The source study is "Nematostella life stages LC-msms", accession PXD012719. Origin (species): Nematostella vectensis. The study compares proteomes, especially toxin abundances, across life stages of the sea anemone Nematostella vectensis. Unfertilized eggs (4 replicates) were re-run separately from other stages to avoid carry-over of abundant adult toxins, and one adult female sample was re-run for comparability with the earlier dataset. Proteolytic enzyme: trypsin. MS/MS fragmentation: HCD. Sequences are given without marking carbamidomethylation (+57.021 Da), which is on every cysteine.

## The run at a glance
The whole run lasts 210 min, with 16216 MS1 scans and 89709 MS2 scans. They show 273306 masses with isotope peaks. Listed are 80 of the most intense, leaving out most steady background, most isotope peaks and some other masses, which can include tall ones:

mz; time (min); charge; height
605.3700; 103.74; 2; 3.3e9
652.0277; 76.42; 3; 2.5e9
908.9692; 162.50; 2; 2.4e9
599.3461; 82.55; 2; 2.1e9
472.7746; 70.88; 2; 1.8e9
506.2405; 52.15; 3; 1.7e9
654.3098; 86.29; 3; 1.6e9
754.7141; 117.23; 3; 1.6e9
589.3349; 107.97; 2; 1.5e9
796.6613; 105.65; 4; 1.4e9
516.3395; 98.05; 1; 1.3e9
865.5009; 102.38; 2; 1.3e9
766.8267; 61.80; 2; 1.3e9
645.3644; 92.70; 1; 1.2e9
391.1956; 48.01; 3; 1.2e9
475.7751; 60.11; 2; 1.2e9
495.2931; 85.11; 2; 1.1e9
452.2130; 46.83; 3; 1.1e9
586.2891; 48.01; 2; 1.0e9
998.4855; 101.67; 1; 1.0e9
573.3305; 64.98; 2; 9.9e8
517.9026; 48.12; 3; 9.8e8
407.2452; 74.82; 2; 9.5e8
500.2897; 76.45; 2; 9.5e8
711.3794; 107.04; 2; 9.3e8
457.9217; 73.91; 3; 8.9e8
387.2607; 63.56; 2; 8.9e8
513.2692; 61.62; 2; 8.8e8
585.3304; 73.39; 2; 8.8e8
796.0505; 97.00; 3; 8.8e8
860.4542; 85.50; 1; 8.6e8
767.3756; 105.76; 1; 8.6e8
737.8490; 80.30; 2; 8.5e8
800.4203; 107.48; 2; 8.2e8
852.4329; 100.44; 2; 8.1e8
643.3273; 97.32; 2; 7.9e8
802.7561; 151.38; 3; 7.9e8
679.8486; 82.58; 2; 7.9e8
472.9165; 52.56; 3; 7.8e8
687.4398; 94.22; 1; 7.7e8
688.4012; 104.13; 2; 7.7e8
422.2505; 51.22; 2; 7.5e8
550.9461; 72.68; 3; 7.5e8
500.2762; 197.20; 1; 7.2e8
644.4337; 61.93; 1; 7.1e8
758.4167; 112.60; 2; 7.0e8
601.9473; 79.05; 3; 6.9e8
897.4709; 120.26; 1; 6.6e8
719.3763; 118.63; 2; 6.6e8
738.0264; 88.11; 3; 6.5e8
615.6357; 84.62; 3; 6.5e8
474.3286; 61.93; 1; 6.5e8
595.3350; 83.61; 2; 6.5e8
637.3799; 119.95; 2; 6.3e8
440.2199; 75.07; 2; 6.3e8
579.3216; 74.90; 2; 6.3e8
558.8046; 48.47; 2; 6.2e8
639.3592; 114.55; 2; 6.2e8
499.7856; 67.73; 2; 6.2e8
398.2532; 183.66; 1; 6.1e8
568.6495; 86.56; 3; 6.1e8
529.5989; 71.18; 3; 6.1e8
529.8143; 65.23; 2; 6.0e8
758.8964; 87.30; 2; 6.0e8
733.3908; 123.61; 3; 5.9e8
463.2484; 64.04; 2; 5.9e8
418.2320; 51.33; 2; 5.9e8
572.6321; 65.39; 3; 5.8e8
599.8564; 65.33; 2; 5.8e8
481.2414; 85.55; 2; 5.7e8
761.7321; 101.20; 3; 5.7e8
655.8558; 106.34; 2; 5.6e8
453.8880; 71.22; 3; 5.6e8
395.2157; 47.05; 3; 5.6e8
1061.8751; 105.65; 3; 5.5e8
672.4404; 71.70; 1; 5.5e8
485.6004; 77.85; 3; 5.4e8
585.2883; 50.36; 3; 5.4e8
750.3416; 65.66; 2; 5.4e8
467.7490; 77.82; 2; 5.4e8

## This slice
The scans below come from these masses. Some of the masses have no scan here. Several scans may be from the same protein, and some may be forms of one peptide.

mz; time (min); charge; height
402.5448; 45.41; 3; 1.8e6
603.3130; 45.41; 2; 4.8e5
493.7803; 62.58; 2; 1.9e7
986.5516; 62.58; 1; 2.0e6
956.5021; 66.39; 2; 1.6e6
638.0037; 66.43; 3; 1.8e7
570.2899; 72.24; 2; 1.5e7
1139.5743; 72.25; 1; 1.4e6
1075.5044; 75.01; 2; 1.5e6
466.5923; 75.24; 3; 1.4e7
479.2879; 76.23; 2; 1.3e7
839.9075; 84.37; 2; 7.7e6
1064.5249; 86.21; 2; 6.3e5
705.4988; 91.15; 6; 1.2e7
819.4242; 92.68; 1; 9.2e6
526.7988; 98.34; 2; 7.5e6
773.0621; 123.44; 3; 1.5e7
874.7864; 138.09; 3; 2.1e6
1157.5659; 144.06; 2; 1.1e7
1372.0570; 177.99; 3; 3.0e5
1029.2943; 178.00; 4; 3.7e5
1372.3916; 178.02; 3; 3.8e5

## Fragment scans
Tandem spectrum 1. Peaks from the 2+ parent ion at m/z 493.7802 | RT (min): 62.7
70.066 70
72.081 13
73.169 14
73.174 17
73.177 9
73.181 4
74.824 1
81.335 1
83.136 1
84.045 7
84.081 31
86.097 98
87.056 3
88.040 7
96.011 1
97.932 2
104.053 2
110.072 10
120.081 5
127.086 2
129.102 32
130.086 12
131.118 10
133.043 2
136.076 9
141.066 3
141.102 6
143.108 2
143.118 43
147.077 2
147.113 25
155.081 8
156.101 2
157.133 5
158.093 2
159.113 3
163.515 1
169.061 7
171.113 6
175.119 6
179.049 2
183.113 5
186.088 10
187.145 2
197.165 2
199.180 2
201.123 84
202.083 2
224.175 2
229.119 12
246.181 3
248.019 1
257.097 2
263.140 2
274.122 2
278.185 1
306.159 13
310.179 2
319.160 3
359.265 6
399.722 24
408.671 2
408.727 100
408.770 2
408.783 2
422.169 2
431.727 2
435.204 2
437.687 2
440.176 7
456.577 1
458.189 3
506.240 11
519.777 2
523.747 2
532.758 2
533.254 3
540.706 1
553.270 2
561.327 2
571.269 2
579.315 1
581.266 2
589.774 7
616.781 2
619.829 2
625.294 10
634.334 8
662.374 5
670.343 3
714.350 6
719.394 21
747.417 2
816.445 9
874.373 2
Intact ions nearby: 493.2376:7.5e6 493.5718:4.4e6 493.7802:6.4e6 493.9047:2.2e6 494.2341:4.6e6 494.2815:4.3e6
Assigned peaks: 147.113 is y1 +K | 246.181 is y2 +V | 359.265 is y3 +I | 561.327 is y5 +SD | 662.374 is y6 +T | 719.394 is y7 +G | 816.445 is y8 +P | 408.727 is y8^2+ | 171.113 is b2 +GL | 129.102 is y1-18 | 130.086 is y1-17 | 399.722 is y8-18^2+ | 143.118 is a2 | 127.086 is int. PG-28 | 155.081 is int. PG | 201.123 is int. DI-28 | 229.119 is int. DI | 458.189 is int. PGTSD | 571.269 is int. PGTSDI | 70.066 is immonium P | 72.081 is immonium V | 84.081 is immonium K-17 | 86.097 is immonium L/I | 88.040 is immonium D
Candidate: GLPGTSDIVK
How sure: almost certain

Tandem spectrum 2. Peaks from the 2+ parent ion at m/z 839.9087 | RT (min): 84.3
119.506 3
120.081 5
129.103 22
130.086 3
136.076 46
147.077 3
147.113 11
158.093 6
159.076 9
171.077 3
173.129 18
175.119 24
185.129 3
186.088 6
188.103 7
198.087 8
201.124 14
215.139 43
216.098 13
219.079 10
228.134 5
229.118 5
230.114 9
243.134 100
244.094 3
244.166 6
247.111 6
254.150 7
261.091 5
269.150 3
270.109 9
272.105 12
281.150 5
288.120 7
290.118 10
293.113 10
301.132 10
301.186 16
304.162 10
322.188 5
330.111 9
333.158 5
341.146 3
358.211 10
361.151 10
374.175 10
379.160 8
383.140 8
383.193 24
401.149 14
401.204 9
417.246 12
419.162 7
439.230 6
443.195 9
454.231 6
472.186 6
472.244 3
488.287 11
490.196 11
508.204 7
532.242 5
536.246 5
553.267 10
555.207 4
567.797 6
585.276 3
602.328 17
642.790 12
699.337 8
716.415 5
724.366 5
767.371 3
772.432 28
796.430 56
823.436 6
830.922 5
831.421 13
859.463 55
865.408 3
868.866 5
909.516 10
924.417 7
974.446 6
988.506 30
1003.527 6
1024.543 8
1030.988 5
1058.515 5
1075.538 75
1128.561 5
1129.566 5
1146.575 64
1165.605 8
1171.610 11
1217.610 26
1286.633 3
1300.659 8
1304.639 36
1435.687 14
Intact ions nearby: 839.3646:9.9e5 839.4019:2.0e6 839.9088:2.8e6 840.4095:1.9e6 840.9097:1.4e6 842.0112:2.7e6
Assigned peaks: 147.113 is y1 +K | 244.166 is y2 +P | 358.211 is y3 +N | 796.430 is y7 | 909.516 is y8 +I | 1024.543 is y9 +D | 1171.610 is y10 +F | 1300.659 is y11 +E | 216.098 is b2 +NT | 379.160 is b3 +Y | 508.204 is b4 +E | 129.103 is y1-18 | 130.086 is y1-17 | 198.087 is b2-18 | 361.151 is b3-18 | 490.196 is b4-18 | 188.103 is a2 | 120.081 is immonium F | 136.076 is immonium Y
Candidate: NTYEFDIPQNVNPK
How sure: almost certain

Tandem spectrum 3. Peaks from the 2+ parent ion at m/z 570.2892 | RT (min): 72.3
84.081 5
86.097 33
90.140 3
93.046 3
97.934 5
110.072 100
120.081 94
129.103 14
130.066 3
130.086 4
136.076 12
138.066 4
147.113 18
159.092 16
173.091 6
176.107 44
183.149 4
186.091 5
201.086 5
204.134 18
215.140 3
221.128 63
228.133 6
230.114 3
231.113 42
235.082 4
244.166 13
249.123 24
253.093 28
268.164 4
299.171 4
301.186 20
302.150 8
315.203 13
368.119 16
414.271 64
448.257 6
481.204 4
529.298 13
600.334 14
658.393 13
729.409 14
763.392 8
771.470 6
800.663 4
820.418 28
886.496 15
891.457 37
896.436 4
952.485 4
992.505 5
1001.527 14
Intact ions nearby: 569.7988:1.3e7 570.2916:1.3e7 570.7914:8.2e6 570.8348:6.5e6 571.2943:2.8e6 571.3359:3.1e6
Assigned peaks: 147.113 is y1 +K | 204.134 is y2 +G | 414.271 is y4 +PL | 529.298 is y5 +D | 600.334 is y6 +A | 763.392 is y7 +Y | 820.418 is y8 +G | 891.457 is y9 +A | 992.505 is y10 +T | 249.123 is b2 +FT | 129.103 is y1-18 | 130.086 is y1-17 | 231.113 is b2-18 | 302.150 is b3-18 | 221.128 is a2 | 173.091 is int. TA | 230.114 is int. TAG | 268.164 is int. PLG | 84.081 is immonium K-17 | 86.097 is immonium L/I | 120.081 is immonium F | 136.076 is immonium Y
Candidate: FTAGYADPLGK
How sure: almost certain

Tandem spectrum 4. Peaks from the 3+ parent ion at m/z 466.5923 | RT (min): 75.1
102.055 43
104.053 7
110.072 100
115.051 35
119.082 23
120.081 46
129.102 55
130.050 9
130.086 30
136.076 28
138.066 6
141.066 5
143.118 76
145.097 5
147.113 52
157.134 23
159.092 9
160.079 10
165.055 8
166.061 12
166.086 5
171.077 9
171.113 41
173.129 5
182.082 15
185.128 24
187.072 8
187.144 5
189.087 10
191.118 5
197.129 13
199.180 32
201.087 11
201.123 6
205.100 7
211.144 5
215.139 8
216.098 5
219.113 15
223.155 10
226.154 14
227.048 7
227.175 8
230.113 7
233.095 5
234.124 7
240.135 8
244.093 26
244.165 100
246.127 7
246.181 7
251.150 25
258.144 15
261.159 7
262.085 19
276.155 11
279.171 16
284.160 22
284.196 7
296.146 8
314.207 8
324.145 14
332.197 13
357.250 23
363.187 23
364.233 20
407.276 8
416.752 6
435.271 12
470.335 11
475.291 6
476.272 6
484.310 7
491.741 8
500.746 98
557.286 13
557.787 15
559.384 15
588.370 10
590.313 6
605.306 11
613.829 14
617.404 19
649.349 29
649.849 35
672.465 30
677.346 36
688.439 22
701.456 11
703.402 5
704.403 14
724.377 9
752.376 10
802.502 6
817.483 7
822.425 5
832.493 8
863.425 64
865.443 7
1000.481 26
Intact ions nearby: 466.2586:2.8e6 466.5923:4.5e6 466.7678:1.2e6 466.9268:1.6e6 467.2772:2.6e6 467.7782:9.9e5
Assigned peaks: 147.113 is y1 +K | 276.155 is y2 +E | 363.187 is y3 +S | 476.272 is y4 +L | 590.313 is y5 +N | 677.346 is y6 +S | 863.425 is y7 +W | 1000.481 is y8 +H | 500.746 is y8^2+ | 557.286 is y9^2+ +I | 613.829 is y10^2+ +L | 649.349 is y11^2+ +A | 171.113 is b2 +VA | 284.196 is b3 +L | 129.102 is y1-18 | 130.086 is y1-17 | 258.144 is y2-18 | 491.741 is y8-18^2+ | 143.118 is a2 | 364.233 is int. LIH | 435.271 is int. ALIH | 102.055 is immonium E | 110.072 is immonium H | 159.092 is immonium W | 557.787 is y9^2+ isotope | 649.849 is y11^2+ isotope
Candidate: VALIHWSNLSEK isolated at M+1
How sure: almost certain

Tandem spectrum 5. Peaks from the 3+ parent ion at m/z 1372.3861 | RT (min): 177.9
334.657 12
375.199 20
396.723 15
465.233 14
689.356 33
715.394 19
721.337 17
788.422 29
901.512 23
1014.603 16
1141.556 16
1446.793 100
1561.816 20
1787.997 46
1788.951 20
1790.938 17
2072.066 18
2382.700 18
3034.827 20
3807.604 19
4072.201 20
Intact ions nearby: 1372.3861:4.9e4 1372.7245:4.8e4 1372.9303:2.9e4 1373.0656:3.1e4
Assigned peaks: 375.199 is y3 +AER | 689.356 is y6 +NSI | 788.422 is y7 +V | 901.512 is y8 +I | 1014.603 is y9 +L | 1446.793 is y13 | 1561.816 is y14 +N(deam) | 1788.951 is y16 +VQ | 715.394 is y13-17^2+
Candidate: EAAMESLNQAISTLALLDVAGAGVVQN(deam)PFTSLIVNSIAER isolated at M+1
How sure: about even

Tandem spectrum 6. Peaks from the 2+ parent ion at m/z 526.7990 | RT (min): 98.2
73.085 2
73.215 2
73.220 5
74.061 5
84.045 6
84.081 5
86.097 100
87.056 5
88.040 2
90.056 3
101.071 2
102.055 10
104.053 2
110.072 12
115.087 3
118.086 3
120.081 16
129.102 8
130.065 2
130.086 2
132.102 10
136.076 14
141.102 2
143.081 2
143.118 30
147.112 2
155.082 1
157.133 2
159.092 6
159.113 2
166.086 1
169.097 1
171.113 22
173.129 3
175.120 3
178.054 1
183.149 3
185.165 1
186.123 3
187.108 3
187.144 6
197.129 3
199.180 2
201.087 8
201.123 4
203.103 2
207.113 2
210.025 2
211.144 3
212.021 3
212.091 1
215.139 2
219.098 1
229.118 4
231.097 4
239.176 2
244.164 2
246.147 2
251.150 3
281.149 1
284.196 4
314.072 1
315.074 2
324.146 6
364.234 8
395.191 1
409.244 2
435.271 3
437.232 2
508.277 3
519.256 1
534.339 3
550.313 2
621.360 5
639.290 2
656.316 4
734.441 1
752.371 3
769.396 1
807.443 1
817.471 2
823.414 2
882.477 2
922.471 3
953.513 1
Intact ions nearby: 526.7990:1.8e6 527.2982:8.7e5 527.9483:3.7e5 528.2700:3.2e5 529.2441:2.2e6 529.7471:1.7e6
Assigned peaks: 132.102 is y1 +L | 246.147 is y2 +N | 519.256 is y4 +WS | 656.316 is y5 +H | 769.396 is y6 +I | 882.477 is y7 +L | 953.513 is y8 +A | 171.113 is b2 +VA | 284.196 is b3 +L | 534.339 is b5 +IH | 807.443 is b7 +WS | 229.118 is y2-17 | 639.290 is y5-17 | 752.371 is y6-17 | 143.118 is a2 | 251.150 is int. IH | 324.146 is int. HW | 364.234 is int. LIH | 435.271 is int. ALIH | 437.232 is int. IHW | 550.313 is int. LIHW | 86.097 is immonium L/I | 87.056 is immonium N | 110.072 is immonium H | 159.092 is immonium W
Candidate: VALIHWSNL
How sure: almost certain

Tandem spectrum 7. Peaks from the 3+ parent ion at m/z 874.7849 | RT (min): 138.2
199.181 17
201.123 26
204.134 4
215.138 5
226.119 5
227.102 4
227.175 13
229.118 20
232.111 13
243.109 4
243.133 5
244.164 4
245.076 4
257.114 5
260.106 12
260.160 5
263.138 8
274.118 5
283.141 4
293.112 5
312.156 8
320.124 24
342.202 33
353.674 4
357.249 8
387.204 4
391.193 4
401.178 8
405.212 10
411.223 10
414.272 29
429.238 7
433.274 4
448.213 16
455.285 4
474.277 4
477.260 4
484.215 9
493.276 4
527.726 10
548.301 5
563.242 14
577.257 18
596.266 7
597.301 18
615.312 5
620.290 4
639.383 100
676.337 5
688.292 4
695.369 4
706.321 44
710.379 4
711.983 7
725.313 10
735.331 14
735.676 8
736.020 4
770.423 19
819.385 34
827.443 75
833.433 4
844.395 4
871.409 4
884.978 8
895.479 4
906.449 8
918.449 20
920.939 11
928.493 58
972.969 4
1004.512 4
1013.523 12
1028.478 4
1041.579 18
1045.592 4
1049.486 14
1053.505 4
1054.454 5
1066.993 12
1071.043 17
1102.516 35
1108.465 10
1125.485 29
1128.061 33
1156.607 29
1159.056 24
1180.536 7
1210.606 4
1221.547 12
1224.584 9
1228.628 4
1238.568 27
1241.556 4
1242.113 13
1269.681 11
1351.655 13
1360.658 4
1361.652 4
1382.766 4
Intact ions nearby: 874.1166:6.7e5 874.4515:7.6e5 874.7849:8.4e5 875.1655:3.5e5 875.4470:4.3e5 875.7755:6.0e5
Assigned peaks: 357.249 is y3 +PLK | 414.272 is y4 +G | 639.383 is y6 +PQ | 770.423 is y7 +M | 827.443 is y8 +G | 928.493 is y9 +T | 1041.579 is y10 +I | 1156.607 is y11 +D | 1269.681 is y12 +L | 1382.766 is y13 +L | 320.124 is b3 +FGD | 596.266 is b5 +IY | 725.313 is b6 +E | 1054.454 is b9 +SNQ | 1125.485 is b10 +A | 1238.568 is b11 +I | 1351.655 is b12 +L | 1228.628 is y23-17^2+ | 1108.465 is b10-17 | 1221.547 is b11-17 | 283.141 is int. PQG | 342.202 is int. LLD | 401.178 is int. SNQA | 455.285 is int. ILLD | 493.276 is int. PQGPL
Candidate: FGDIYESNQAILLDITGMPQGPLK isolated at M+2
How sure: almost certain

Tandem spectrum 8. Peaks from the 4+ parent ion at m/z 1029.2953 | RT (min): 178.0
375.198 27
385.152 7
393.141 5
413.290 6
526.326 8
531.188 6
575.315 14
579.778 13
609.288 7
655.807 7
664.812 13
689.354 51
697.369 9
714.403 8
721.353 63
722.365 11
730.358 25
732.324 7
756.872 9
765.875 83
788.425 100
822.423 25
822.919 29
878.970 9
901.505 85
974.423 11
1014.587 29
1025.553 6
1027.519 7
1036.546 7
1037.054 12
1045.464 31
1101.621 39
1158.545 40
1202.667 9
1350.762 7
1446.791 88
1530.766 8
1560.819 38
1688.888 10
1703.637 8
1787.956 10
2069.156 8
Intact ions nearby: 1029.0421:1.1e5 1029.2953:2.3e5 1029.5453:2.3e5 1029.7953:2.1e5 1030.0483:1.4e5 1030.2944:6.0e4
Assigned peaks: 375.198 is y3 +AER | 575.315 is y5 +SI | 689.354 is y6 +N | 788.425 is y7 +V | 901.505 is y8 +I | 1014.587 is y9 +L | 1101.621 is y10 +S | 1202.667 is y11 +T | 1446.791 is y13 +PF | 1560.819 is y14 +N | 1688.888 is y15 +Q | 1787.956 is y16 +V | 1036.546 is y20^2+ | 732.324 is b7 | 974.423 is b9 +NQ | 1045.464 is b10 +A | 1158.545 is b11 +I | 385.152 is b4-18 | 1037.054 is y20^2+ isotope
Candidate: EAAMESLNQAISTLALLDVAGAGVVQNPFTSLIVNSIAER isolated at M+1
How sure: highly likely

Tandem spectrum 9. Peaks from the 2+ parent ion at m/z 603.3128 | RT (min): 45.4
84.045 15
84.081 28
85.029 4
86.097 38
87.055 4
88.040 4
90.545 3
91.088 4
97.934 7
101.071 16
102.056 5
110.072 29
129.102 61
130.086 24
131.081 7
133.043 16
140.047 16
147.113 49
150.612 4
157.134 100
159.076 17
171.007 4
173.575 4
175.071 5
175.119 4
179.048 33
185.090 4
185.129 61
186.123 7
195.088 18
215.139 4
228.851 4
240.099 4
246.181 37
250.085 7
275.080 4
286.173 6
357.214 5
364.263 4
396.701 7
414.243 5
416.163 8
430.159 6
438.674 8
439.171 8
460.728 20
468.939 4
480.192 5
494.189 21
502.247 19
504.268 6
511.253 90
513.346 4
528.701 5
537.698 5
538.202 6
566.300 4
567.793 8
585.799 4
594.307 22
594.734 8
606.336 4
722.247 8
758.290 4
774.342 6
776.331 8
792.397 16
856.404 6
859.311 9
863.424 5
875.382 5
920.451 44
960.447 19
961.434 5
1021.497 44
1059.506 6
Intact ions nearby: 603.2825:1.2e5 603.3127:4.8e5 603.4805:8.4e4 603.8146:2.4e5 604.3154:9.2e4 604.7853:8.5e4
Assigned peaks: 147.113 is y1 +K | 246.181 is y2 +V | 504.268 is y4 +EE | 792.397 is y6 +CK | 396.701 is y6^2+ | 863.424 is y7 +A | 920.451 is y8 +G | 460.728 is y8^2+ | 1021.497 is y9 +T | 511.253 is y9^2+ | 567.793 is y10^2+ +L | 185.129 is b2 +AL | 286.173 is b3 +T | 960.447 is b9 | 1059.506 is b10 +V | 129.102 is y1-18 | 130.086 is y1-17 | 357.214 is y3-18 | 502.247 is y9-18^2+ | 157.134 is a2 | 594.307 is parent-18^2+ | 131.081 is int. TG-28 | 159.076 is int. TG | 215.139 is int. LT | 84.045 is immonium E-18 | 84.081 is immonium K-17 | 86.097 is immonium L/I | 102.056 is immonium E | 133.043 is immonium C(cam)
Candidate: ALTGACKEEVK
How sure: almost certain

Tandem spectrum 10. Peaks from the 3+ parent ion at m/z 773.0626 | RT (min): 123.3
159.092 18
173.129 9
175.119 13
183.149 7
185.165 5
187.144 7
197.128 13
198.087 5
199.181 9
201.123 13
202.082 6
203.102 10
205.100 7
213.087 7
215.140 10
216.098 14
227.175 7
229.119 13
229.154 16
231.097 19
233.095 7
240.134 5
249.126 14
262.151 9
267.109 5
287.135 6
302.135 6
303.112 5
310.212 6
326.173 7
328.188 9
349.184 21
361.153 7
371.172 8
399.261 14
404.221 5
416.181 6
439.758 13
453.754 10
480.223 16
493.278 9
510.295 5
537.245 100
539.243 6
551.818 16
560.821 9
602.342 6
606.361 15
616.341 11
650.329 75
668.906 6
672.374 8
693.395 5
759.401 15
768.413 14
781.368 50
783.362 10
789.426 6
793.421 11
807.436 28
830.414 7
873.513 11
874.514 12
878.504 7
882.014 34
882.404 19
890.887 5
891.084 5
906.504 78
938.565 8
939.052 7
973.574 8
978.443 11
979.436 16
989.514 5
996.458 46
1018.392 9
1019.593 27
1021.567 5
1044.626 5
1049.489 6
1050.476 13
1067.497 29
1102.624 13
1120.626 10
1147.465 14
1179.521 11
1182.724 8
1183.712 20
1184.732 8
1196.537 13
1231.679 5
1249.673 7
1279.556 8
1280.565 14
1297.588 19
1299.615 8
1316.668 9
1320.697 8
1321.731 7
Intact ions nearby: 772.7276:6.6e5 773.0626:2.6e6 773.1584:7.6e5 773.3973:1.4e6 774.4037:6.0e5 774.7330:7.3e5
Assigned peaks: 175.119 is y1 +R | 262.151 is y2 +S | 349.184 is y3 +S | 480.223 is y4 +M | 537.245 is y5 +G | 650.329 is y6 +L | 781.368 is y7 +M | 996.458 is y9 +NT | 1067.497 is y10 +A | 1196.537 is y11 +E | 1297.588 is y12 +T | 227.175 is b2 +LL | 493.278 is b4 +EH | 606.361 is b5 +L | 693.395 is b6 +S | 807.436 is b7 +N | 404.221 is b7^2+ | 906.504 is b8 +V | 453.754 is b8^2+ | 1019.593 is b9 +L | 510.295 is b9^2+ | 1120.626 is b10 +T | 560.821 is b10^2+ | 1249.673 is b11 +E | 768.413 is b14^2+ +ANT | 978.443 is y9-18 | 979.436 is y9-17 | 1049.489 is y10-18 | 1050.476 is y10-17 | 1179.521 is y11-17 | 1280.565 is y12-17 | 789.426 is b7-18 | 1102.624 is b10-18 | 551.818 is b10-18^2+ | 1231.679 is b11-18 | 616.341 is b11-18^2+ | 759.401 is b14-18^2+ | 199.181 is a2 | 878.504 is a8 | 173.129 is int. LS-28 | 187.144 is int. LT-28 | 197.128 is int. LT-18 | 198.087 is int. NT-18 | 201.123 is int. LS | 202.082 is int. SN | 203.102 is int. TE-28 | 205.100 is int. TM-28 | 213.087 is int. TE-18 | 215.140 is int. LT | 216.098 is int. NT | 231.097 is int. TE | 233.095 is int. TM | 267.109 is int. EH | 287.135 is int. ANT | 302.135 is int. TEA
Candidate: LLEHLSNVLTEANTMLGMSSR isolated at M+1
How sure: almost certain

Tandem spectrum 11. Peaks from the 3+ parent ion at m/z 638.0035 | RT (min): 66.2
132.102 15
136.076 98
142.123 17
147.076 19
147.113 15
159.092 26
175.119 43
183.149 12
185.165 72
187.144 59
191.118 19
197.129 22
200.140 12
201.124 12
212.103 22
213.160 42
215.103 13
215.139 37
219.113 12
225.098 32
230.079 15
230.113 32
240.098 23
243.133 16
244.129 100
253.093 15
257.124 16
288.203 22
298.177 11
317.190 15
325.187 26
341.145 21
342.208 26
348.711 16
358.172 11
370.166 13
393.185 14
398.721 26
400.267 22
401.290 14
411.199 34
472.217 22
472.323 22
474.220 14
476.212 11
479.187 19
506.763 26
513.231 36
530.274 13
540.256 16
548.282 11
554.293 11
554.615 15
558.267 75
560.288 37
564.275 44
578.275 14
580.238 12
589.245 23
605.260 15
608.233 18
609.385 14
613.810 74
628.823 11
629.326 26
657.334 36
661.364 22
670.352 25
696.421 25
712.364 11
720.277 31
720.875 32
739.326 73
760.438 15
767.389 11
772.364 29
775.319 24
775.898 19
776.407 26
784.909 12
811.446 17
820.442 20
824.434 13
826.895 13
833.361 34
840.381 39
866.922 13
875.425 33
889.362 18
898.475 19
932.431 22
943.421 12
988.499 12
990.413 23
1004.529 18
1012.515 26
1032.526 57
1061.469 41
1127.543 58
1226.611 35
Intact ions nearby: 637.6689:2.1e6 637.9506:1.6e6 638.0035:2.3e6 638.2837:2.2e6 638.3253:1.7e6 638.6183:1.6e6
Assigned peaks: 175.119 is y1 +R | 288.203 is y2 +I | 401.290 is y3 +L | 472.323 is y4 +A | 609.385 is y5 +H | 696.421 is y6 +S | 348.711 is y6^2+ | 811.446 is y7 +D | 898.475 is y8 +S | 1012.515 is y9 +N | 506.763 is y9^2+ | 1127.543 is y10 +D | 564.275 is y10^2+ | 1226.611 is y11 +V | 613.810 is y11^2+ | 670.352 is y12^2+ +I | 720.875 is y13^2+ +T | 784.909 is y14^2+ +Q | 215.139 is b2 +LT | 712.364 is y13-17^2+ | 775.898 is y14-18^2+ | 197.129 is b2-18 | 325.187 is b3-18 | 554.293 is b5-18 | 187.144 is a2 | 358.172 is int. TQQ | 776.407 is y14-18^2+ isotope
Candidate: LTQQTIVDNSDSHALIR isolated at M+1
How sure: almost certain

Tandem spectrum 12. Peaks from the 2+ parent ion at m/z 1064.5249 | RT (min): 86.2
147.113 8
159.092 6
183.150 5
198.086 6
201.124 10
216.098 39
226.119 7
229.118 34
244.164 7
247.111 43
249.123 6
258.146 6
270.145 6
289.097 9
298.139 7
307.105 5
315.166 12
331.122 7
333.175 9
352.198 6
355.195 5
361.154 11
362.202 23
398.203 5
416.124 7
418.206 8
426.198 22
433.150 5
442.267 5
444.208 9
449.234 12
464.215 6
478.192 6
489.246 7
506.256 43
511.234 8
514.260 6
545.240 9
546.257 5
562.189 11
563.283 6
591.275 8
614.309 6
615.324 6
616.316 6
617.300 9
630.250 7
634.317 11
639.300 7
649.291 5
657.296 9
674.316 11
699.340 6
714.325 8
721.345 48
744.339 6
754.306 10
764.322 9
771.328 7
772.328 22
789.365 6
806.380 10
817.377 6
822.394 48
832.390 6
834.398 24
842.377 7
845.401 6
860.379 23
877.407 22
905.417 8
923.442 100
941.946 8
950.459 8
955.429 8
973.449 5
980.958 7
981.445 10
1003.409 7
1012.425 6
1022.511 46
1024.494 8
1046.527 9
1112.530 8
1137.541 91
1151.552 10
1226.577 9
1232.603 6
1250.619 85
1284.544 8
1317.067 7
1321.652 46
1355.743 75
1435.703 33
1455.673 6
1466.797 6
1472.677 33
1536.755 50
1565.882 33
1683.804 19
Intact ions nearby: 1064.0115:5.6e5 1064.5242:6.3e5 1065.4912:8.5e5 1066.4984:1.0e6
Assigned peaks: 147.113 is y1 +K | 362.202 is y3 +SQ | 449.234 is y4 +S | 506.256 is y5 +G | 634.317 is y6 +Q | 721.345 is y7 +S | 822.394 is y8 +T | 923.442 is y9 +T | 1022.511 is y10 +V | 1137.541 is y11 +D | 1250.619 is y12 +L | 1321.652 is y13 +A | 1435.703 is y14 +N | 1536.755 is y15 +T | 1683.804 is y16 +F | 229.118 is b2 +LD | 444.208 is b4 +SQ | 591.275 is b5 +F | 877.407 is b8 +TNA | 258.146 is y2-17 | 1232.603 is y12-18 | 298.139 is b3-18 | 426.198 is b4-18 | 674.316 is b6-18 | 860.379 is b8-17 | 201.124 is a2 | 563.283 is a5 | 198.086 is int. SQ-18 | 216.098 is int. SQ | 249.123 is int. FT | 331.122 is int. DSQ | 464.215 is int. SQFT | 478.192 is int. DSQF
Candidate: LDSQFTNALDVTTSQGSSQK isolated at M+1
How sure: highly likely

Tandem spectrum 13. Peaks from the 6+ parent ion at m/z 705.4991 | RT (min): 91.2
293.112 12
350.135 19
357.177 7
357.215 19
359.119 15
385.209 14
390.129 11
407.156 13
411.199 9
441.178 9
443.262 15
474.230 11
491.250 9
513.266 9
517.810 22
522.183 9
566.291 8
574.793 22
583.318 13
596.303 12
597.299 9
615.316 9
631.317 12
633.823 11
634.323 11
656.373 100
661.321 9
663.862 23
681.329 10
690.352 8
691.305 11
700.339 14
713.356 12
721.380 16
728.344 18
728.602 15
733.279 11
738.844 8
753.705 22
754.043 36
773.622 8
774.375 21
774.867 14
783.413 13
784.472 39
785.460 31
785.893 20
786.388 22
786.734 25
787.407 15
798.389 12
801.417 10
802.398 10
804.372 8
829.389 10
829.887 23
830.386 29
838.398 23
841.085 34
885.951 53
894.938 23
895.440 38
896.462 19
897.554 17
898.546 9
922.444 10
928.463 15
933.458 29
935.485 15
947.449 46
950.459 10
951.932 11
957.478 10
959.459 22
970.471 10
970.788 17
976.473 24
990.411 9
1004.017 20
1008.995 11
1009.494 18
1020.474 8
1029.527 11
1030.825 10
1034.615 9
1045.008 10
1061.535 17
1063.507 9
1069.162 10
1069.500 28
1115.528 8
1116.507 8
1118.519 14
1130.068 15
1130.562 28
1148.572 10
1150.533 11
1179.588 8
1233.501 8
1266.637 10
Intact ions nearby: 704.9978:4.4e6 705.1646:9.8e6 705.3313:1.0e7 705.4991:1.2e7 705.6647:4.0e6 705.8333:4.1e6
Assigned peaks: 656.373 is y6 | 784.472 is y7 +K | 897.554 is y8 +L | 1034.615 is y9 +H | 517.810 is y9^2+ | 663.862 is y11^2+ +YE | 721.380 is y12^2+ +D | 785.893 is y13^2+ +E | 885.951 is y15^2+ +SI | 935.485 is y16^2+ +V | 1004.017 is y17^2+ +H | 1061.535 is y18^2+ +D | 1130.068 is y19^2+ +H | 753.705 is y19^3+ | 1179.588 is y20^2+ +V | 786.734 is y20^3+ | 841.085 is y21^3+ +Y | 895.440 is y22^3+ +Y | 933.458 is y23^3+ +N | 976.473 is y24^3+ +E | 1030.825 is y25^3+ +Y | 1069.162 is y26^3+ +D | 385.209 is b4 | 513.266 is b5 +Q | 1020.474 is b9 | 357.215 is y3-17 | 596.303 is b6-18 | 597.299 is b6-17 | 357.177 is int. DIQ | 359.119 is int. NED | 407.156 is int. YNE | 411.199 is int. PGQQ | 441.178 is int. NYY | 522.183 is int. YNED | 754.043 is y19^3+ isotope | 786.388 is y13^2+ isotope | 1069.500 is y26^3+ isotope | 1130.562 is y19^2+ isotope
Candidate: GVDIQTYNEDYENYYVHDHVSIEDYEHLKPGQQVK isolated at M+3
How sure: highly likely

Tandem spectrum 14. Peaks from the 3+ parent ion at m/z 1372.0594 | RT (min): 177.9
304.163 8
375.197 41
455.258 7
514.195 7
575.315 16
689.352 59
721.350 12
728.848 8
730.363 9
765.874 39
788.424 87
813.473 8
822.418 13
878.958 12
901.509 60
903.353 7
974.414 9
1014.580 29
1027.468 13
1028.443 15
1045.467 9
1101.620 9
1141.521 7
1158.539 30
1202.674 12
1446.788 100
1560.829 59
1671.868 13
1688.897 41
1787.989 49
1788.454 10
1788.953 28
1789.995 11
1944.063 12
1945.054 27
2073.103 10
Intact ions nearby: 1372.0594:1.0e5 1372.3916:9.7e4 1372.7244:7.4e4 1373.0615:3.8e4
Assigned peaks: 304.163 is y2 +ER | 375.197 is y3 +A | 575.315 is y5 +SI | 689.352 is y6 +N | 788.424 is y7 +V | 901.509 is y8 +I | 1014.580 is y9 +L | 1101.620 is y10 +S | 1202.674 is y11 +T | 1446.788 is y13 +PF | 1560.829 is y14 +N | 1688.897 is y15 +Q | 1787.989 is y16 +V | 1944.063 is y18 +GV | 974.414 is b9 | 1045.467 is b10 +A | 1158.539 is b11 +I | 1671.868 is y15-17 | 514.195 is b5-18 | 1027.468 is b10-18 | 1028.443 is b10-17 | 1141.521 is b11-17 | 1945.054 is y18 isotope
Candidate: EAAMESLNQAISTLALLDVAGAGVVQNPFTSLIVNSIAER isolated at M+1
How sure: highly likely

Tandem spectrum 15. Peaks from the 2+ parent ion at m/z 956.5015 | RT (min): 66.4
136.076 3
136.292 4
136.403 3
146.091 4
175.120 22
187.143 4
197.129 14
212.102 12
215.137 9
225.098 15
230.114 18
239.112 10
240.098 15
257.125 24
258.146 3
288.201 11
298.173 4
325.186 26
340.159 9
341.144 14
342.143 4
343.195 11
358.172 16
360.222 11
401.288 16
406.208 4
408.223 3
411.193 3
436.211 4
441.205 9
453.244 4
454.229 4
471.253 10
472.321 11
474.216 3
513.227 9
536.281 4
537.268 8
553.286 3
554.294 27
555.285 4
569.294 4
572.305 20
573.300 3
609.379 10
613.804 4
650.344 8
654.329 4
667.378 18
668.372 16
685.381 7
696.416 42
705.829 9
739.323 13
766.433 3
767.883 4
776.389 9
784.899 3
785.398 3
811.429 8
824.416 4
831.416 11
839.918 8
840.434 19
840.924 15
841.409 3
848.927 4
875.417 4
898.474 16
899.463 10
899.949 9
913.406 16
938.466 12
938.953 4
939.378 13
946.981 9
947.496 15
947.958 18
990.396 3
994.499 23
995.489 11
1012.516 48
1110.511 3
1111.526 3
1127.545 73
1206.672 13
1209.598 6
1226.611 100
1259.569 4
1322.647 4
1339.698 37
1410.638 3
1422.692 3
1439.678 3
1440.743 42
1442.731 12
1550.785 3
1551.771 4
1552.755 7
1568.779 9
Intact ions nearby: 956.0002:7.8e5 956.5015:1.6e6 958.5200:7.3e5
Assigned peaks: 175.120 is y1 +R | 288.201 is y2 +I | 401.288 is y3 +L | 472.321 is y4 +A | 609.379 is y5 +H | 696.416 is y6 +S | 811.429 is y7 +D | 898.474 is y8 +S | 1012.516 is y9 +N | 1127.545 is y10 +D | 1226.611 is y11 +V | 613.804 is y11^2+ | 1339.698 is y12 +I | 1440.743 is y13 +T | 1568.779 is y14 +Q | 784.899 is y14^2+ | 848.927 is y15^2+ +Q | 899.463 is y16^2+ +T | 215.137 is b2 +LT | 343.195 is b3 +Q | 471.253 is b4 +Q | 572.305 is b5 +T | 685.381 is b6 +I | 1439.678 is b13 | 994.499 is y9-18 | 995.489 is y9-17 | 1110.511 is y10-17 | 1209.598 is y11-17 | 1322.647 is y12-17 | 1550.785 is y14-18 | 1551.771 is y14-17 | 776.389 is y14-17^2+ | 839.918 is y15-18^2+ | 840.434 is y15-17^2+ | 197.129 is b2-18 | 325.186 is b3-18 | 453.244 is b4-18 | 454.229 is b4-17 | 554.294 is b5-18 | 555.285 is b5-17 | 667.378 is b6-18 | 668.372 is b6-17 | 766.433 is b7-18 | 187.143 is a2 | 946.981 is parent-18^2+ | 947.496 is parent-17^2+ | 212.102 is int. TQ-18 | 225.098 is int. SH | 230.114 is int. TQ | 257.125 is int. QQ | 340.159 is int. TQQ-18 | 358.172 is int. TQQ | 785.398 is y14^2+ isotope
Candidate: LTQQTIVDNSDSHALIR isolated at M+1
How sure: almost certain

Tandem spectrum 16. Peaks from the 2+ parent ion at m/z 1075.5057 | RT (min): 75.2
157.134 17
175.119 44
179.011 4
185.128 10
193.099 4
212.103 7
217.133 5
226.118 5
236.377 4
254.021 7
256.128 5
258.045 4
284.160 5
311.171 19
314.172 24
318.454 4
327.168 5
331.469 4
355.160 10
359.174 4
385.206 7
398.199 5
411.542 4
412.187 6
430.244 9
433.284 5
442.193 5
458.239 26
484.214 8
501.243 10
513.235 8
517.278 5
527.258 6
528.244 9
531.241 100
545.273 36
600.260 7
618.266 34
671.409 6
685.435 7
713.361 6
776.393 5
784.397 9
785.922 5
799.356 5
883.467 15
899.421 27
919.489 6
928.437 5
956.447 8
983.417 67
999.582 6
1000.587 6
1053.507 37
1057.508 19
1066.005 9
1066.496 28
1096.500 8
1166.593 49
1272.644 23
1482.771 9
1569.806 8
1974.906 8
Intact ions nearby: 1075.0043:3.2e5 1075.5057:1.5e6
Assigned peaks: 175.119 is y1 +R | 501.243 is y4 +PND | 956.447 is y8 | 1053.507 is y9 +P | 527.258 is y9^2+ | 1166.593 is y10 +I | 983.417 is b8 | 1096.500 is b9 +I | 1974.906 is b17 | 484.214 is y4-17 | 412.187 is b4-17 | 1066.005 is parent-18^2+ | 1066.496 is parent-17^2+ | 311.171 is int. VNP
Candidate: GRNTYEFDIPQNVNPNDR isolated at M+1
How sure: highly likely

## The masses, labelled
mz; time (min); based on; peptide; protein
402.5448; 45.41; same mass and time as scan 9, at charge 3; ALTGACKEEVK; Uncharacterized protein (A7RV51)
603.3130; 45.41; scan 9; ALTGACKEEVK; Uncharacterized protein (A7RV51)
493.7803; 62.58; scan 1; GLPGTSDIVK; Uncharacterized protein (A7RV51)
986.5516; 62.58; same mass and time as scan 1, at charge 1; GLPGTSDIVK; Uncharacterized protein (A7RV51)
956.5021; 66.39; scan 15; LTQQTIVDNSDSHALIR isolated at M+1; Uncharacterized protein (A7RV51)
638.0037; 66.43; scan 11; LTQQTIVDNSDSHALIR isolated at M+1; Uncharacterized protein (A7RV51)
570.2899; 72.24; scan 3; FTAGYADPLGK; Uncharacterized protein (A7RV51)
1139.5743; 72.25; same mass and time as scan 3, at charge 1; FTAGYADPLGK; Uncharacterized protein (A7RV51)
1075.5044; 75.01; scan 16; GRNTYEFDIPQNVNPNDR isolated at M+1; Uncharacterized protein (A7RV51)
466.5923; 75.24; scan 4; VALIHWSNLSEK isolated at M+1; Uncharacterized protein (A7RV51)
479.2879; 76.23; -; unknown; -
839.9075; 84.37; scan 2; NTYEFDIPQNVNPK; a variant or close relative of Uncharacterized protein (A7RV51)
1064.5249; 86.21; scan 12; LDSQFTNALDVTTSQGSSQK isolated at M+1; Uncharacterized protein (A7RV51)
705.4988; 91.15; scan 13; GVDIQTYNEDYENYYVHDHVSIEDYEHLKPGQQVK isolated at M+3; Uncharacterized protein (A7RV51)
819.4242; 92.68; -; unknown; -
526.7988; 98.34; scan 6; VALIHWSNL; Uncharacterized protein (A7RV51)
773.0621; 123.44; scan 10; LLEHLSNVLTEANTMLGMSSR isolated at M+1; Uncharacterized protein (A7RV51)
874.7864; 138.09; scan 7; FGDIYESNQAILLDITGMPQGPLK isolated at M+2; Uncharacterized protein (A7RV51)
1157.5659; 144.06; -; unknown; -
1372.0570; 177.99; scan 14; EAAMESLNQAISTLALLDVAGAGVVQNPFTSLIVNSIAER isolated at M+1; Uncharacterized protein (A7RV51)
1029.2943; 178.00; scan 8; EAAMESLNQAISTLALLDVAGAGVVQNPFTSLIVNSIAER isolated at M+1; Uncharacterized protein (A7RV51)
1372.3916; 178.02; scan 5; EAAMESLNQAISTLALLDVAGAGVVQN(deam)PFTSLIVNSIAER isolated at M+1 (uncertain); Uncharacterized protein (A7RV51), if the peptide is right

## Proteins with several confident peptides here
- Scans 1, 2, 3, 4, 6, 7, 8, 9, 10, 11, 12, 13, 14, 15 and 16: 13 peptides of Uncharacterized protein (NEMVEDRAFT_v1g240898, A7RV51) or of its close relatives. Scan 5 may belong here too.